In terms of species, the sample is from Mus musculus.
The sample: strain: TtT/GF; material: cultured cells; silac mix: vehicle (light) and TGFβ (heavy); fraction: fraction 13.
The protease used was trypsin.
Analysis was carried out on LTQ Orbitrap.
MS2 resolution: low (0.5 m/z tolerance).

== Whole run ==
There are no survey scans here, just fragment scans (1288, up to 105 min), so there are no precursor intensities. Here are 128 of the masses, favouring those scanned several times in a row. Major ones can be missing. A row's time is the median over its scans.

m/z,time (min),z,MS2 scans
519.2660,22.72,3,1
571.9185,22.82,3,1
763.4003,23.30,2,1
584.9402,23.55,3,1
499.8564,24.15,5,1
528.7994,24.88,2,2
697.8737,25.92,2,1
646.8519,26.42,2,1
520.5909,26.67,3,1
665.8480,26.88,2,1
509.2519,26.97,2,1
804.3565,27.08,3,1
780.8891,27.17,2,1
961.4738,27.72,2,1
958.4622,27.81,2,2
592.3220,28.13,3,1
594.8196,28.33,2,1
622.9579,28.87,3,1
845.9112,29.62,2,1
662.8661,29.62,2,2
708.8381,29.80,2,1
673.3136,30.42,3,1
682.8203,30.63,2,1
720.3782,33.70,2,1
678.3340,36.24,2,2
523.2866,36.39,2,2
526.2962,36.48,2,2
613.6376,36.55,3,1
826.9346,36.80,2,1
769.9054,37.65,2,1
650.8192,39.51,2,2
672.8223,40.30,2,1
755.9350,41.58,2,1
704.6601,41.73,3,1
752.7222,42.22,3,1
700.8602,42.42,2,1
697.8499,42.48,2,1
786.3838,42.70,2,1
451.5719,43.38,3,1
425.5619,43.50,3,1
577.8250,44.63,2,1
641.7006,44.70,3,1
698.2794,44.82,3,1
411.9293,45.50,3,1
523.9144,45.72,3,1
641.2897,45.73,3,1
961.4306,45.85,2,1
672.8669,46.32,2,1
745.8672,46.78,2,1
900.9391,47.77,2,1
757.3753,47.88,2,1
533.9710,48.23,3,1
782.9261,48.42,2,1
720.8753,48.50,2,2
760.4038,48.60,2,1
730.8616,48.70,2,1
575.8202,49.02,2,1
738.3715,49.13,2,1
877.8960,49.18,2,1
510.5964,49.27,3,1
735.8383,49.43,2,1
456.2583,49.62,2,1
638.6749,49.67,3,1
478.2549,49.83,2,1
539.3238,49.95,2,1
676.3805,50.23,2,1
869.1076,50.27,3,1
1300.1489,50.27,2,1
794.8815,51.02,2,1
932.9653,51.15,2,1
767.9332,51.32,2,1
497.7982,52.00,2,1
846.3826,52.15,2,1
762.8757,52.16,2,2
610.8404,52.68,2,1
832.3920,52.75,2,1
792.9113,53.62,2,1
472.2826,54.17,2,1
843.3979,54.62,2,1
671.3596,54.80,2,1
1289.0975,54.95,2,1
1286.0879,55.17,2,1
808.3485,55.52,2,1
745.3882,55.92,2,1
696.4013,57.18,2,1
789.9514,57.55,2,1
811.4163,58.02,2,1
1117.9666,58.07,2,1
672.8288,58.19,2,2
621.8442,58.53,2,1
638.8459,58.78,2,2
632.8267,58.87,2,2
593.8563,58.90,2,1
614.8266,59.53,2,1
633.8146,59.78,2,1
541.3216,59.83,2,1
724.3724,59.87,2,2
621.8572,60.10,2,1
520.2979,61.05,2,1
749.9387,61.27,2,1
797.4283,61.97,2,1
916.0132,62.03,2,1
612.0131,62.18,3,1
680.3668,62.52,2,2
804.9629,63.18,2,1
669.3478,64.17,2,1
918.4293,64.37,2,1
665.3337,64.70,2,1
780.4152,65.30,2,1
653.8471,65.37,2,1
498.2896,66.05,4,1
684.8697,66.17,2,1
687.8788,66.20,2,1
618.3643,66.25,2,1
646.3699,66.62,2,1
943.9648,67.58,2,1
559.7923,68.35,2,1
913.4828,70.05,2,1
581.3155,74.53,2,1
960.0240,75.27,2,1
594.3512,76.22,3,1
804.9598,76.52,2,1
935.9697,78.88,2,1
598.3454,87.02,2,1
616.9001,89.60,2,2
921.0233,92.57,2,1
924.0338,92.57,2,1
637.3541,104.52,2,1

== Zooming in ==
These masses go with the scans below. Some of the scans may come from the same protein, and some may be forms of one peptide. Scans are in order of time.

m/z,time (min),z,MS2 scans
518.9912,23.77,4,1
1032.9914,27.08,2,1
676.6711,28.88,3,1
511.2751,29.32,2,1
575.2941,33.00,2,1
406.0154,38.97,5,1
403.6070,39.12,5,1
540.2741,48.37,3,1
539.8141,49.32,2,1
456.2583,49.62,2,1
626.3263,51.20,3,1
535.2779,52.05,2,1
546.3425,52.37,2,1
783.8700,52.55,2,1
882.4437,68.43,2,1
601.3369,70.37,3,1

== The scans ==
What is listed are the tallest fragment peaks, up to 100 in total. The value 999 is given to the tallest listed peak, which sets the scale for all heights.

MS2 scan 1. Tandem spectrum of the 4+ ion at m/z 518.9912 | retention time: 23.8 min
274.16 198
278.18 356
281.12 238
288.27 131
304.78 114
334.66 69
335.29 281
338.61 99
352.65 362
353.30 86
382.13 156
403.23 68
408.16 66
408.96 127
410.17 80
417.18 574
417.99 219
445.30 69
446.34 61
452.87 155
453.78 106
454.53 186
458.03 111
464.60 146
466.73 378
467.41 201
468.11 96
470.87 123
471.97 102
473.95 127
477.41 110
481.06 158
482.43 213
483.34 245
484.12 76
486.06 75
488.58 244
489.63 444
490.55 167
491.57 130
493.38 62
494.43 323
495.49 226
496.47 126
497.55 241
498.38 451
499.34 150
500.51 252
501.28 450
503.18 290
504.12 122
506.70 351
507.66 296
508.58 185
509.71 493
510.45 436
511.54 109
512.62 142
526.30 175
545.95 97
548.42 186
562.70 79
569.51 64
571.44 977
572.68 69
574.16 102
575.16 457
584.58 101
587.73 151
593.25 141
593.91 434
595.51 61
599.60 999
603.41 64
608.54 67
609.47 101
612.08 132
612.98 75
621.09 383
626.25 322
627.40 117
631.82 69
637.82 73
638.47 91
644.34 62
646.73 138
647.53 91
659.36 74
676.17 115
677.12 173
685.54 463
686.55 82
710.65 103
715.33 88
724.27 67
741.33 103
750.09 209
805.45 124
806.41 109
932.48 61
Candidate: R[+6.0201]DC[+57.0215]HEEVYAGSHQYPGR[+6.0201] (99%)
Protein: Golgi resident protein GCP60 (Acbd3, Q8BMP6)
Fragment ions: y15+++ = 599.60, y10++ = 571.44, b6++ = 417.18, y12++ = 685.54, b4 = 575.16, y4 = 498.38, y9++ = 489.63, y11++ = 621.09, b7++ = 466.73, b5++ = 352.65, b2 = 278.18, y5 = 626.25, y3 = 335.29, y13++ = 750.09, b8++ = 548.42, y8++ = 454.53, y4 isotope = 499.34, b4++ = 288.27, y5 isotope = 627.40, y16+++ = 637.82, y8-H2O++ = 445.30, b12++ = 724.27, b10-H2O++ = 603.41, b7 = 932.48

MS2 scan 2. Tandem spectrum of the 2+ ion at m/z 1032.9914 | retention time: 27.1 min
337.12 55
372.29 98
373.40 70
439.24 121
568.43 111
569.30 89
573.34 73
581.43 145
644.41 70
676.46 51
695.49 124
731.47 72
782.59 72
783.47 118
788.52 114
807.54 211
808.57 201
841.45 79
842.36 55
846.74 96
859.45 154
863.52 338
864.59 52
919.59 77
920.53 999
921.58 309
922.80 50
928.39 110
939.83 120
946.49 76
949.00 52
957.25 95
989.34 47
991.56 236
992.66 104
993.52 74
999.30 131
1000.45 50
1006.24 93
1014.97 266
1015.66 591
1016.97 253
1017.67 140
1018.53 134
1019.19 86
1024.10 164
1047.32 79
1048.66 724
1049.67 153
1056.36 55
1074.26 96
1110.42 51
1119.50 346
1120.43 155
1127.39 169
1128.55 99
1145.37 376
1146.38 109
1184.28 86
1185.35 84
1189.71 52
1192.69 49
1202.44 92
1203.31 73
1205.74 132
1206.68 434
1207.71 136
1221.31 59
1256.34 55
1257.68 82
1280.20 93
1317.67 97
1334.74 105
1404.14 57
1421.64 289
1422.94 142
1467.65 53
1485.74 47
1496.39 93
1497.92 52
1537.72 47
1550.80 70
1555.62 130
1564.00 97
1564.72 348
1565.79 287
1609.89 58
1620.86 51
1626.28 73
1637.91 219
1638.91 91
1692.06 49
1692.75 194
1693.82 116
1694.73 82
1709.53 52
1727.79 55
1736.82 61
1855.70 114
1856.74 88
Candidate: APC[+57.0215]VSESQSAGAGPANAATQGK[+6.0201] (99%)
Protein: PALM2-AKAP2 fusion protein (Pakap, O54931)
Fragment ions: y10 = 920.53, y12 = 1048.66, y14 = 1206.68, b12 = 1145.37, y13 = 1119.50, y9 = 863.52, y10 isotope = 921.58, y16 = 1421.64, y11 = 991.56, y18 = 1637.91, b12-H2O = 1127.39, prec-H2O++ = 1024.10, y13 isotope = 1120.43, b8 = 859.45, y12 isotope = 1049.67, y6 = 581.43, b10 = 1017.67, y14 isotope = 1207.71, b10-H2O = 999.30, b17 = 1555.62, y7 = 695.49, y4 = 439.24, b20 = 1855.70, b9-H2O = 928.39, b12 isotope = 1146.38, y15 = 1334.74, y11 isotope = 992.66, y15-NH3 = 1317.67, b13 = 1202.44, y18 isotope = 1638.91, b20 isotope = 1856.74, b8-H2O = 841.45, b9 = 946.49, b13 isotope = 1203.31, b7 = 731.47, y17 = 1550.80, b6 = 644.41, y19 = 1736.82, b18-NH3 = 1609.89, b19 = 1727.79, b11-H2O = 1056.36, b16-NH3 = 1467.65, y20++ = 949.00, y14-NH3 = 1189.71, y9 isotope = 864.59, y18-NH3 = 1620.86, a10 = 989.34, b17-H2O = 1537.72

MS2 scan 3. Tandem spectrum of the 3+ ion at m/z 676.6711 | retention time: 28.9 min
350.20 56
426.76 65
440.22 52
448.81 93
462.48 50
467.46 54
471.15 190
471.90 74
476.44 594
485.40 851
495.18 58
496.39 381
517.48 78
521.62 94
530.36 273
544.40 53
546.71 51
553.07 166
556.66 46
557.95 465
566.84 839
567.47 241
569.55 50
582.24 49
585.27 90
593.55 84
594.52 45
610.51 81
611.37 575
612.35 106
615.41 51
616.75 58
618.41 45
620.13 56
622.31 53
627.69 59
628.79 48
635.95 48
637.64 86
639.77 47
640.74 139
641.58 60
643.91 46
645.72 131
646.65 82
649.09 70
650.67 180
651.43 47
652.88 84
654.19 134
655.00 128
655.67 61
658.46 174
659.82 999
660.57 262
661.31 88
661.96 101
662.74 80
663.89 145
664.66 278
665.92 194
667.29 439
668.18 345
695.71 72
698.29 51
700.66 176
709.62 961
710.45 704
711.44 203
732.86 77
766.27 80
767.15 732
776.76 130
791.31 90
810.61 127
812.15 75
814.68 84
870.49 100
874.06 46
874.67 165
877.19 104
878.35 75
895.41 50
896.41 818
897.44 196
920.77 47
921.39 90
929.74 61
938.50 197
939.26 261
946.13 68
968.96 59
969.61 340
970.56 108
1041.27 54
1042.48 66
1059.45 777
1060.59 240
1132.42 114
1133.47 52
Candidate: HK[+6.0201]EPSGGGGGVYWVDSQQK[+6.0201] (99%)
Protein: Exosome complex component RRP40 (Exosc3, Q7TQK4)
Fragment ions: b13++ = 659.82, b14++ = 709.62, b11++ = 485.40, b12++ = 566.84, y7 = 896.41, y8 = 1059.45, b15++ = 767.15, b11-H2O++ = 476.44, y5 = 611.37, b12-H2O++ = 557.95, y4 = 496.39, b11 = 969.61, y8++ = 530.36, y8 isotope = 1060.59, b18++ = 938.50, y7 isotope = 897.44, b17++ = 874.67, b16++ = 810.61, b12 = 1132.42, b11 isotope = 970.56, y5 isotope = 612.35, b10 = 870.49, y7++ = 448.81, b5 = 585.27, y16++ = 814.68, y15++ = 766.27, y18++ = 946.13, b12 isotope = 1133.47

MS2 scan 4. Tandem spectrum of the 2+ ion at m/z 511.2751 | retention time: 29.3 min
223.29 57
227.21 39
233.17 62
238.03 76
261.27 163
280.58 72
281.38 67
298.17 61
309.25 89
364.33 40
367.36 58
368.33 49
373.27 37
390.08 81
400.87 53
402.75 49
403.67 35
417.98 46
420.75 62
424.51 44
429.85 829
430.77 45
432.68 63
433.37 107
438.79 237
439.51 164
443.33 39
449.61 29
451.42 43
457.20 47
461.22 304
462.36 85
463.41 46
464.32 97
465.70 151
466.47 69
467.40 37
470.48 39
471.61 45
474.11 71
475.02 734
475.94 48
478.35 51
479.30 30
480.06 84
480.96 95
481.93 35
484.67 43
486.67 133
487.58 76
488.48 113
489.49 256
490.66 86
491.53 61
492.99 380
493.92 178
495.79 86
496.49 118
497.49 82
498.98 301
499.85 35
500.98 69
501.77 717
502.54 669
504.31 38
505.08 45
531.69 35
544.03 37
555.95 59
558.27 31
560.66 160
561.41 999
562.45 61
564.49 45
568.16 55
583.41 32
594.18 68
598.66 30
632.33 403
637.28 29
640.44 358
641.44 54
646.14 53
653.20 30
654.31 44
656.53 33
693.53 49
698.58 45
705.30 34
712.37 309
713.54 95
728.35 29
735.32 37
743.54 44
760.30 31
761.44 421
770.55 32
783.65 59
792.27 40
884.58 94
Candidate: YPEAPPSVR[+6.0201] (99%)
Protein: Ubiquitin-conjugating enzyme E2 variant 1 (Ube2v1, Q9CZY3) (or a close relative)
Fragment ions: y5 = 561.41, y8++ = 429.85, prec-H2O++ = 501.77, y7 = 761.44, y6 = 632.33, b4 = 461.22, b2 = 261.27, y4 = 464.32, b4 isotope = 462.36, b3 = 390.08, a2 = 233.17, y5 isotope = 562.45, b5 = 558.27, b6-H2O = 637.28

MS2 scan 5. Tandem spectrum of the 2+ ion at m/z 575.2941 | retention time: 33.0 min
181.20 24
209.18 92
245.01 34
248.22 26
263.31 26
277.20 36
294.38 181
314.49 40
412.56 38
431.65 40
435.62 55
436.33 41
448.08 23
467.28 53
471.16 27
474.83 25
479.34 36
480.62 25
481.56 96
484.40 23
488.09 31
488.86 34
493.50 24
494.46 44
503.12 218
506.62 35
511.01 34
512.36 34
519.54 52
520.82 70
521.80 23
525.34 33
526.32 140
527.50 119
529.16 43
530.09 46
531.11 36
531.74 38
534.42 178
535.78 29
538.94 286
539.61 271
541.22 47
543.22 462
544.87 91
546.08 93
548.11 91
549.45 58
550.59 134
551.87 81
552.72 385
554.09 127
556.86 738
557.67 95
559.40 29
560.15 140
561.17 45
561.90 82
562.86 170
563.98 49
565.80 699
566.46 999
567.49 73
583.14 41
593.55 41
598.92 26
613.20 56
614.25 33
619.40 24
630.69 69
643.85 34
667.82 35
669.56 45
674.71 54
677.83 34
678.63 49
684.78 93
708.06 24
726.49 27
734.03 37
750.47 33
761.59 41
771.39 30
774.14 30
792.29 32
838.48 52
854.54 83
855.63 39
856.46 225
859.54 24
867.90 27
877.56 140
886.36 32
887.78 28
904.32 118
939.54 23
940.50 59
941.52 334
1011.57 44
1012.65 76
Candidate: HASNM[+15.9949]LGELR[+6.0201] (95%)
Protein: Vacuolar protein sorting-associated protein 35 (Vps35, Q9EQH3)
Fragment ions: prec-H2O++ = 566.46, y8 = 941.52, b8 = 856.46, y2 = 294.38, b2 = 209.18, y7 = 854.54, y9 = 1012.65, b8-H2O = 838.48, y5 = 593.55, y7 isotope = 855.63

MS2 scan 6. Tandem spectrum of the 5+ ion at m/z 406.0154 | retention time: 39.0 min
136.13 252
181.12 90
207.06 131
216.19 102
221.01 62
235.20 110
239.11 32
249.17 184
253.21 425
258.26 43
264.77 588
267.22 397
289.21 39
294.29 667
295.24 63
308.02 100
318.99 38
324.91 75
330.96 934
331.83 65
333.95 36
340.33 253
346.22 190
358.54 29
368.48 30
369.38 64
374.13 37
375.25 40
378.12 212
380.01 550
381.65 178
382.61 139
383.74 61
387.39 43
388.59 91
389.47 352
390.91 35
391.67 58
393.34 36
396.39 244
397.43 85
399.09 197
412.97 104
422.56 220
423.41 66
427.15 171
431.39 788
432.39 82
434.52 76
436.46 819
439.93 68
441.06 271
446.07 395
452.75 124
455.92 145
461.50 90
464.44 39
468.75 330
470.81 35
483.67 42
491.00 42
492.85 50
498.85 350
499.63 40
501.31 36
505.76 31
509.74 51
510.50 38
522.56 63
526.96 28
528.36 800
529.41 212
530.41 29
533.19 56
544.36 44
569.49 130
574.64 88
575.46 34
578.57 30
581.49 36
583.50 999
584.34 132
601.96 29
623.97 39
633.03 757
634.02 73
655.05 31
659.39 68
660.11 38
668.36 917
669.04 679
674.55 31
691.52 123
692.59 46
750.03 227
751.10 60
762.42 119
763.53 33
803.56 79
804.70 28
Candidate: HEEHER[+6.0201]PPFVAYPHLR[+6.0201] (99%)
Protein: Cytochrome c oxidase subunit 6A1, mitochondrial (Cox6a1, P43024)
Fragment ions: b9++ = 583.50, b11++ = 668.36, y4 = 528.36, y3 = 431.39, b10++ = 633.03, y2 = 294.29, y4++ = 264.77, b2 = 267.22, b11+++ = 446.07, b9+++ = 389.47, y12+++ = 498.85, immonium Y = 136.13, b12++ = 750.03, y4 isotope = 529.41, b2-H2O = 249.17, y11+++ = 455.92, y5 = 691.52, y6 = 762.42, b6++ = 412.97, y3++ = 216.19, b7++ = 461.50, y1 = 181.12, y3 isotope = 432.39, y5 isotope = 692.59, y6 isotope = 763.53, y10++ = 601.96

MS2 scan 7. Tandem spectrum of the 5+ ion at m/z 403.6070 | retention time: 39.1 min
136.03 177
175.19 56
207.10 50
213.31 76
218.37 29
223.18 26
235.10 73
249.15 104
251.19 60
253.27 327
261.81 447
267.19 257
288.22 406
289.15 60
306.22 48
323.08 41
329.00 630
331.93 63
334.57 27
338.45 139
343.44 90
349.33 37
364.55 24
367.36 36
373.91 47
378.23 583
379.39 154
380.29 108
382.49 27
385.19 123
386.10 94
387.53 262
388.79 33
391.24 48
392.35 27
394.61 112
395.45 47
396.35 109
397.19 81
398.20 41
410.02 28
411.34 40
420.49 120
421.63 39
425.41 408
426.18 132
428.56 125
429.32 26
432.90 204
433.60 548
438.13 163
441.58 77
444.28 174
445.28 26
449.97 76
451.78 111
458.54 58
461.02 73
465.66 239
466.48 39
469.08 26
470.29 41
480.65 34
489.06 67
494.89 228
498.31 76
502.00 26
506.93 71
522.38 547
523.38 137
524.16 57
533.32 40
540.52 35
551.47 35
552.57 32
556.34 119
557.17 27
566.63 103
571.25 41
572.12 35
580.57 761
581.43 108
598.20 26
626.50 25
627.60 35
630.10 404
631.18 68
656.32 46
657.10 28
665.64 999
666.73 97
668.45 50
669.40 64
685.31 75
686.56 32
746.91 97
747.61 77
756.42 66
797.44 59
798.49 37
Compared with scan 6, this peptide measures about 12.04 Da lighter. Recurring here: that scan's b2. Moved by the same mass, divided by the ion's charge: scan 6's y11+++ to 451.78, y12+++ to 494.89.
Candidate: HEEHERPPFVAYPHLR (99%)
Protein: Cytochrome c oxidase subunit 6A1, mitochondrial (Cox6a1, P43024)
Fragment ions: b11++ = 665.64, b9++ = 580.57, b3-H2O = 378.23, y4 = 522.38, y4++ = 261.81, y3 = 425.41, y2 = 288.22, b10++ = 630.10, b9+++ = 387.53, b2 = 267.19, y12+++ = 494.89, immonium Y = 136.03, b11+++ = 444.28, b3-H2O isotope = 379.39, b8+++ = 338.45, y4 isotope = 523.38, y7++ = 428.56, b10+++ = 420.49, y11+++ = 451.78, b3 = 396.35, b2-H2O = 249.15, b12++ = 746.91, y5++ = 343.44, y6 = 756.42, y1 = 175.19, b4 = 533.32

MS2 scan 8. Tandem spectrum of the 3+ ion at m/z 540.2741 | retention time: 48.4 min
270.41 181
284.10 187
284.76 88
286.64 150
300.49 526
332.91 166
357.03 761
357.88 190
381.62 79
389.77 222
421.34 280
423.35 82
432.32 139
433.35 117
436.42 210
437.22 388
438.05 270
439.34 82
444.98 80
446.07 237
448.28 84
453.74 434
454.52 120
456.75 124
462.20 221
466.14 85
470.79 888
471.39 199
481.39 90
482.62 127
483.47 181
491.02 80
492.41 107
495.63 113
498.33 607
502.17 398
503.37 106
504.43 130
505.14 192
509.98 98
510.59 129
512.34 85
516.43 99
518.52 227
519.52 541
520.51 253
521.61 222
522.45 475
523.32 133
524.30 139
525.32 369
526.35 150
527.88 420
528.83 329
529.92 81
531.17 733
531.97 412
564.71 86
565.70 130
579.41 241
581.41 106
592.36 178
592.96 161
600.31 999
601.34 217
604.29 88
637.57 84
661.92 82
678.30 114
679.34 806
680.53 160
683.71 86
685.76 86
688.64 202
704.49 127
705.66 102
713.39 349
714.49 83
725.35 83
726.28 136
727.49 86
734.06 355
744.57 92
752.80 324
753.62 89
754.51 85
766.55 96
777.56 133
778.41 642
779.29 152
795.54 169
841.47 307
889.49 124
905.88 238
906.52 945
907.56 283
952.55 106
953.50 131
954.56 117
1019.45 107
Candidate: HGNQYIQVNEPWK[+6.0201] (99%)
Protein: Methionine--tRNA ligase, cytoplasmic (Mars1, Q68FL6)
Fragment ions: b5 = 600.31, y7 = 906.52, b8++ = 470.79, y5 = 679.34, b6++ = 357.03, y6 = 778.41, y7++ = 453.74, b9++ = 527.88, b4 = 437.22, b12++ = 734.06, b6 = 713.39, b7 = 841.47, y7 isotope = 907.56, b7++ = 421.34, y6++ = 389.77, b5 isotope = 601.34, y5 isotope = 680.53, y6 isotope = 779.29, y8++ = 510.59, b6 isotope = 714.49, y7-H2O++ = 444.98

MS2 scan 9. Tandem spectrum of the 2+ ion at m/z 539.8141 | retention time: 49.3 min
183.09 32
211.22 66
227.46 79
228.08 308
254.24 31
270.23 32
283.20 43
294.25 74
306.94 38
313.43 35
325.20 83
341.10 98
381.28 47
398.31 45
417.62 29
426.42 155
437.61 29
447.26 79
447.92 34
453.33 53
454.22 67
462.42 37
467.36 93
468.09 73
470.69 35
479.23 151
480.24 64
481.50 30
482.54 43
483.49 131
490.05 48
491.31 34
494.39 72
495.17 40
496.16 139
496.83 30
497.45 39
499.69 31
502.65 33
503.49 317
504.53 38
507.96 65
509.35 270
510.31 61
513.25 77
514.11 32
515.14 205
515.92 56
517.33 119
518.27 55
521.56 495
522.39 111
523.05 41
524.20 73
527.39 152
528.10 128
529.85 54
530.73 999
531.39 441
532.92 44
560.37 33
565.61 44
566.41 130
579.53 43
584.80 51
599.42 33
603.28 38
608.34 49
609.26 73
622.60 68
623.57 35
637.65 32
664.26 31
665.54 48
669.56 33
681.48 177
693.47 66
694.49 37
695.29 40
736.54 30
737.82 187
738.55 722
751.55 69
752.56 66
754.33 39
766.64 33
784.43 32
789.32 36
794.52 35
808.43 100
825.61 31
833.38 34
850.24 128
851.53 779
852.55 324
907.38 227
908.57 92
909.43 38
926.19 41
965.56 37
Candidate: LNIGDLQATK[+6.0201] (99%)
Protein: 26S proteasome non-ATPase regulatory subunit 13 (Psmd13, Q9WVJ2)
Fragment ions: prec-H2O++ = 530.73, y8 = 851.53, y7 = 738.55, y8 isotope = 852.55, b2 = 228.08, y6 = 681.48, y8++ = 426.42, b5-NH3 = 496.16, y9++ = 483.49, y5 = 566.41, b8-NH3 = 808.43, b3 or y6++ = 341.10, y3 = 325.20, b5 = 513.25, b2-NH3 = 211.22, y4 = 453.33, b6-H2O = 608.34, b4-NH3 = 381.28, b4 = 398.31, b7 = 754.33, y9 = 965.56, b5 isotope = 514.11, b8 = 825.61, y2 = 254.24

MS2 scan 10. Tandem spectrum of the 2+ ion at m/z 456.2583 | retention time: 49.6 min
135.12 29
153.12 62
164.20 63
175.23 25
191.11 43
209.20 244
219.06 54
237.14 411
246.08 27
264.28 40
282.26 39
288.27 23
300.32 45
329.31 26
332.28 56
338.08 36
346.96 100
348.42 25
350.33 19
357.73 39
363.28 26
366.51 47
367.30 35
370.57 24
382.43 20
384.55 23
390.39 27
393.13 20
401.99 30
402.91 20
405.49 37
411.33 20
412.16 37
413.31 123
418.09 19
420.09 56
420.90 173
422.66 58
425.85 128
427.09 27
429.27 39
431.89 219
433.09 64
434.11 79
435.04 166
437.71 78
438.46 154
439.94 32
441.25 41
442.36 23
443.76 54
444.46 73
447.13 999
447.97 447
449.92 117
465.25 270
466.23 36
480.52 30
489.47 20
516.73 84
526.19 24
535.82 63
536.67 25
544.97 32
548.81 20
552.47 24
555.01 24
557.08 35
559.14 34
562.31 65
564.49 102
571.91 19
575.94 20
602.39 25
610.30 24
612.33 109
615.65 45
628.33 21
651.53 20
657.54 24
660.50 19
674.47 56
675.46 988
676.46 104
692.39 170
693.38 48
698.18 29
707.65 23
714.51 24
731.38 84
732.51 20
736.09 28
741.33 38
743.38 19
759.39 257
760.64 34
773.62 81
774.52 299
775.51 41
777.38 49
Candidate: HVIDFFK[+6.0201] (99%)
Protein: RNA-binding protein 12 (Rbm12, Q8R4X3)
Fragment ions: prec-H2O++ = 447.13, y5 = 675.46, b2 = 237.14, y6 = 774.52, b4 = 465.25, b6 = 759.39, a2 = 209.20, b5 = 612.33, y5 isotope = 676.46, a6 = 731.38, y4 = 562.31, y1 = 153.12, b3-H2O = 332.28, y6 isotope = 775.51, y3-H2O = 429.27, b4 isotope = 466.23, y1-H2O = 135.12

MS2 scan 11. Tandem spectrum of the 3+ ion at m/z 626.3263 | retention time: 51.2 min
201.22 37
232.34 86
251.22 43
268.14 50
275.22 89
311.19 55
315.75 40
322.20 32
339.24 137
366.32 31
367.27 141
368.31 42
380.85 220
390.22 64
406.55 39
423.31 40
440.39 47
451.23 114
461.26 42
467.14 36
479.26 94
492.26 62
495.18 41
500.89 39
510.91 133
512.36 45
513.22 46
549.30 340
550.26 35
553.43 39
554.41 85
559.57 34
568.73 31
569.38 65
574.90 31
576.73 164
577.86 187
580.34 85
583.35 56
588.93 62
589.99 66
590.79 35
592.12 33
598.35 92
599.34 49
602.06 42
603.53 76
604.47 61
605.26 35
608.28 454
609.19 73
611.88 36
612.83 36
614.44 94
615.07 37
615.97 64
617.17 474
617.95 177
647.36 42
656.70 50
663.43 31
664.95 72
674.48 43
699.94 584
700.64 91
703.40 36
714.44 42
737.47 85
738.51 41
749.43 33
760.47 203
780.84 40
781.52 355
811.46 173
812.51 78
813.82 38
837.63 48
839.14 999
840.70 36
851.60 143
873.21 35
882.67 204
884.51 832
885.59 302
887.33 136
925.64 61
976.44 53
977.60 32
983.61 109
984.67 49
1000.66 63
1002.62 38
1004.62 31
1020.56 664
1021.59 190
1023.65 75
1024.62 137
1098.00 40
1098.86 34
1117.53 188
Candidate: LSDYFPK[+6.0201]PYPNPEAAR[+6.0201] (99%)
Protein: Cytochrome c1, heme protein, mitochondrial (Cyc1, Q9D0M3)
Fragment ions: y14++ = 839.14, y9 = 1020.56, y12++ = 699.94, b10++ or b5-H2O = 608.28, y13++ = 781.52, y5 = 549.30, y7++ = 380.85, y15++ = 882.67, y7 = 760.47, y9 isotope = 1021.59, b9 = 1117.53, y10++ = 577.86, y9++ = 510.91, a4 = 451.23, b4 = 479.26, a5 = 598.35, y5++ = 275.22, b2 = 201.22, y5 isotope = 550.26, y6 = 663.43

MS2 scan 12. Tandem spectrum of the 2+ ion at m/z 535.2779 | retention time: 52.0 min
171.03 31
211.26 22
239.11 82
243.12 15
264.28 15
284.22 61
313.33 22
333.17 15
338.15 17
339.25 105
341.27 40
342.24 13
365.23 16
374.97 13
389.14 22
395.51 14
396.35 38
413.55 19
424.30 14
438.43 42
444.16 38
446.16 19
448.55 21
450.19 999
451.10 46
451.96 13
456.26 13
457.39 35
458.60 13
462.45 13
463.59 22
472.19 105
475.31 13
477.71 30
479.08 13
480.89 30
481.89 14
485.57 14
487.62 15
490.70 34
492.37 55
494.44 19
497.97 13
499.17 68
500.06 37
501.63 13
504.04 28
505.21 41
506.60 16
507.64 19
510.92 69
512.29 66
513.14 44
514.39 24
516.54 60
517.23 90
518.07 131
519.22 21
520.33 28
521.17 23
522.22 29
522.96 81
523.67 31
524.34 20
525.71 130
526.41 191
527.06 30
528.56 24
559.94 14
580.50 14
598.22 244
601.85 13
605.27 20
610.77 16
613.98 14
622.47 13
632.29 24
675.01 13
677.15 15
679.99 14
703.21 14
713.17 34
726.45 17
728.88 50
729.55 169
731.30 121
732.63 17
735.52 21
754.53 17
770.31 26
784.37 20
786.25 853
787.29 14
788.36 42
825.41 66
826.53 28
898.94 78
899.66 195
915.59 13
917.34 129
Candidate: GLLGMC[+57.0215]VGEK[+6.0201] (99%)
Protein: Peptidyl-prolyl cis-trans isomerase FKBP9 (Fkbp9, Q9Z247)
Fragment ions: y8++ = 450.19, y7 = 786.25, y5 = 598.22, prec-H2O++ = 526.41, y6 = 729.55, b9 = 917.34, b7 = 731.30, b5 = 472.19, y3 = 339.25, b3 = 284.22, b8 = 788.36, b4 = 341.27, b2 = 171.03, b8-H2O = 770.31, b6 = 632.29, y7 isotope = 787.29

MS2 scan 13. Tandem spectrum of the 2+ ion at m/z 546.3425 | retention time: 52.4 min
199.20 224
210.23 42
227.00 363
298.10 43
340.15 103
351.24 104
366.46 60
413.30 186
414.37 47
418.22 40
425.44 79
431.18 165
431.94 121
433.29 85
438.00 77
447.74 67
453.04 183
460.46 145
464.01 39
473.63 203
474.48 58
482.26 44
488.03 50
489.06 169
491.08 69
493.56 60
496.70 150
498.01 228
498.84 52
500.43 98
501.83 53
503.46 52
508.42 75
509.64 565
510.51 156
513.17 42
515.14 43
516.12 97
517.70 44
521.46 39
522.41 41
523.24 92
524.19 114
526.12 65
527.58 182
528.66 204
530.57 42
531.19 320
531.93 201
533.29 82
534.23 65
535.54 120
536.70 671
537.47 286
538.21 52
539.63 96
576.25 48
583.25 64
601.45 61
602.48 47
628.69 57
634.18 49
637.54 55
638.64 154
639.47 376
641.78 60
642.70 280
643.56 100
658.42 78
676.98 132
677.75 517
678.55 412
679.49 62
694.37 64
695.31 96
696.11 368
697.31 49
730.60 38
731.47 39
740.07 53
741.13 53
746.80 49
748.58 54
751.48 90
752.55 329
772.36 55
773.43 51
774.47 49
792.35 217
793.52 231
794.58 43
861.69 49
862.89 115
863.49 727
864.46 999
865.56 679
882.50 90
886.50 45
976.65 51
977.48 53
Candidate: ILIIGESGVGK[+6.0201] (98%)
Protein: Ras-related protein Rab-18 (Rab18, P35293)
Fragment ions: y9 = 865.56, y7 or b6 = 639.47, b2 or y5++ = 227.00, y8 = 752.55, a2 = 199.20, b3 = 340.15, b9 = 882.50, y9++ = 433.29, a4 = 425.44, y4 = 366.46, y2 = 210.23

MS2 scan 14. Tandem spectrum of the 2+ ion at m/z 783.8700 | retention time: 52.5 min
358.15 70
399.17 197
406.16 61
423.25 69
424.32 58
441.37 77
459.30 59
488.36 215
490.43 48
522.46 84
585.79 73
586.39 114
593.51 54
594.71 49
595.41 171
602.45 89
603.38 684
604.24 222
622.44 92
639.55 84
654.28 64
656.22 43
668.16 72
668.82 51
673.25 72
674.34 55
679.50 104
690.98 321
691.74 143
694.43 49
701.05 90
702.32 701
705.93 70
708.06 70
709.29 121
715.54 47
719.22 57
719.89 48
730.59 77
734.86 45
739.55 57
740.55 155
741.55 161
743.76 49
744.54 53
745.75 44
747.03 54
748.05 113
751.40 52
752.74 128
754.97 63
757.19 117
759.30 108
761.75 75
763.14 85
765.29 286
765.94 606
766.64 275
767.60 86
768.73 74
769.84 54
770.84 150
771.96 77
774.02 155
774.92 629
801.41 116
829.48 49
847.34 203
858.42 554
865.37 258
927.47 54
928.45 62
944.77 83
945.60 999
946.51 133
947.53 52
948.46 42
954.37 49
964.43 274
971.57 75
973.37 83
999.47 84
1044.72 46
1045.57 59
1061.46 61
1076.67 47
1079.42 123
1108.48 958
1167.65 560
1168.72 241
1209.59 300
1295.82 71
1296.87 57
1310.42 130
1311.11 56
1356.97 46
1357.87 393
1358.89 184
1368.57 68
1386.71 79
Candidate: AGQTTYSGVVDC[+57.0215]FR[+6.0201] (99%)
Protein: Electrogenic aspartate/glutamate antiporter SLC25A12, mitochondrial (Slc25a12, Q8BH59)
Fragment ions: y8 = 945.60, y9 = 1108.48, y5 = 702.32, y4 = 603.38, prec-H2O++ = 774.92, y7 = 858.42, y10 = 1209.59, b10 = 964.43, b9 = 865.37, y3 = 488.36, b9-H2O = 847.34, b11 = 1079.42, b7 = 709.29, y6 = 801.41, b13 = 1386.71, b4 = 358.15, b13-H2O = 1368.57, y8-NH3 = 928.45, b11-H2O = 1061.46, b5 = 459.30, y8-H2O = 927.47, y12++ = 719.89

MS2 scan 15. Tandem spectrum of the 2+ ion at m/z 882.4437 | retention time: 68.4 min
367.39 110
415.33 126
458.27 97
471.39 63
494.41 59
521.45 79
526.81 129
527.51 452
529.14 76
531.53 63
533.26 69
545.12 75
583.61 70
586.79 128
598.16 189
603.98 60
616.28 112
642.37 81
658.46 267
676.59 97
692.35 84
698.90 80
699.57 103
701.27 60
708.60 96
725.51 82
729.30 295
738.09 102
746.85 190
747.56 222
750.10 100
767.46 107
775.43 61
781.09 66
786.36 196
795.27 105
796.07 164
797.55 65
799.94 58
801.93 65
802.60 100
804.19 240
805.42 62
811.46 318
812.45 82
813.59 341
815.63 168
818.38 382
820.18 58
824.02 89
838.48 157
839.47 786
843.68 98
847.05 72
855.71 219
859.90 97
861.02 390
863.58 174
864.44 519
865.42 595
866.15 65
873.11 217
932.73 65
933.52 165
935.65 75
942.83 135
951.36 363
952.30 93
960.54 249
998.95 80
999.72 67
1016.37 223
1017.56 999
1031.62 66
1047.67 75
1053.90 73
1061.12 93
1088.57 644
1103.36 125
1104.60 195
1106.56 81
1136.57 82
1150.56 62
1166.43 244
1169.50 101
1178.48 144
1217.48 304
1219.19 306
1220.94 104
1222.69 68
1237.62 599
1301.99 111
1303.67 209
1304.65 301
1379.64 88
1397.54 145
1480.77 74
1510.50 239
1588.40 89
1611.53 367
Candidate: AAFGLSEAGFNTAC[+57.0215]LTK[+6.0201] (99%)
Protein: Succinate dehydrogenase [ubiquinone] flavoprotein subunit, mitochondrial (Sdha, Q8K2B3)
Fragment ions: y9 = 1017.56, y10 = 1088.57, b13 = 1237.62, y4 = 527.51, b16 = 1611.53, b10 = 951.36, y7 = 813.59, y15++ = 811.46, y11 = 1217.48, y12 = 1304.65, b8-H2O = 729.30, b7-H2O = 658.46, y8 = 960.54, b12 = 1166.43, b8 = 747.56, b9-H2O = 786.36, y5 = 598.16, b10-H2O = 933.52, b14 = 1397.54, y3 = 367.39, y6 = 699.57, y14++ = 738.09, b7 = 676.59, b10 isotope = 952.30, b14-H2O = 1379.64, b6-H2O = 529.14, y10++ = 545.12, b11-H2O = 1047.67, y16++ = 847.05

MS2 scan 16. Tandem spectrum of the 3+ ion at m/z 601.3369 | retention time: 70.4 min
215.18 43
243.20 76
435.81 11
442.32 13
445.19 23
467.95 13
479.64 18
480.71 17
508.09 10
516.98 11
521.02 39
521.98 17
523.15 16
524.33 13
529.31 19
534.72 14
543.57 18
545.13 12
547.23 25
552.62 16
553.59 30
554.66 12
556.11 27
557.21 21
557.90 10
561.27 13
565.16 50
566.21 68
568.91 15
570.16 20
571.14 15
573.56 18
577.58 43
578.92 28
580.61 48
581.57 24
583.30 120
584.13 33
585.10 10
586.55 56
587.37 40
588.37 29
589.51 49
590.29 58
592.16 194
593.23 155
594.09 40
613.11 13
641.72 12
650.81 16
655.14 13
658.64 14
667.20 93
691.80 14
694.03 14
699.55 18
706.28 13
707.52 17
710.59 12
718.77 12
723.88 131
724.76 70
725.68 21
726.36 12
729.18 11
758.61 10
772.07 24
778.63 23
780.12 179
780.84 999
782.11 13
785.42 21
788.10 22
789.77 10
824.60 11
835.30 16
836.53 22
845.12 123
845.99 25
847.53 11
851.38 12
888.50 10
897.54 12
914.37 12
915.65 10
Candidate: IEINFPAEYPFK[+6.0201]PPK[+6.0201] (99%)
Protein: Ubiquitin-conjugating enzyme E2 L3 (Ube2l3, P68037)
Fragment ions: y13++ = 780.84, y12++ = 723.88, y14++ = 845.12, y11++ = 667.20, b2 = 243.20, a2 = 215.18, b7 = 785.42

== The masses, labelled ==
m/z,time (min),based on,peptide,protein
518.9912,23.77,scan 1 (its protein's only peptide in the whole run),R[+6.0201]DC[+57.0215]HEEVYAGSHQYPGR[+6.0201],Acbd3 (rests on one peptide)
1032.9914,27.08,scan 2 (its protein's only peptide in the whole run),APC[+57.0215]VSESQSAGAGPANAATQGK[+6.0201],Pakap (rests on one peptide)
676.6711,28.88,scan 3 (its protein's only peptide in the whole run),HK[+6.0201]EPSGGGGGVYWVDSQQK[+6.0201],Exosc3 (rests on one peptide)
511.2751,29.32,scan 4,YPEAPPSVR[+6.0201],Ube2v1 (or a close relative)
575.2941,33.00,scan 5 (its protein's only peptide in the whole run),HASNM[+15.9949]LGELR[+6.0201],Vps35 (rests on one peptide)
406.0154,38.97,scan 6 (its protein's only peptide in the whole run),HEEHER[+6.0201]PPFVAYPHLR[+6.0201],Cox6a1 (rests on one peptide)
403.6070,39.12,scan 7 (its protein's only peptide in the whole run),HEEHERPPFVAYPHLR,Cox6a1 (rests on one peptide)
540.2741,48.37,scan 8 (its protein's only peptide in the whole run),HGNQYIQVNEPWK[+6.0201],Mars1 (rests on one peptide)
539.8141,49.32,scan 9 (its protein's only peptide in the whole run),LNIGDLQATK[+6.0201],Psmd13 (rests on one peptide)
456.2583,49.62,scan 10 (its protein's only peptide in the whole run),HVIDFFK[+6.0201],Rbm12 (rests on one peptide)
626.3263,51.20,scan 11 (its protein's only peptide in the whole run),LSDYFPK[+6.0201]PYPNPEAAR[+6.0201],Cyc1 (rests on one peptide)
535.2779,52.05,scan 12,GLLGMC[+57.0215]VGEK[+6.0201],Fkbp9
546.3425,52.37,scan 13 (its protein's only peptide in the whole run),ILIIGESGVGK[+6.0201],Rab18 (rests on one peptide)
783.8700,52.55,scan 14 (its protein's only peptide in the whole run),AGQTTYSGVVDC[+57.0215]FR[+6.0201],Slc25a12 (rests on one peptide)
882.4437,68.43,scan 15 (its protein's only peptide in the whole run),AAFGLSEAGFNTAC[+57.0215]LTK[+6.0201],Sdha (rests on one peptide)
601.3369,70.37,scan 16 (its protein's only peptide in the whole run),IEINFPAEYPFK[+6.0201]PPK[+6.0201],Ube2l3 (rests on one peptide)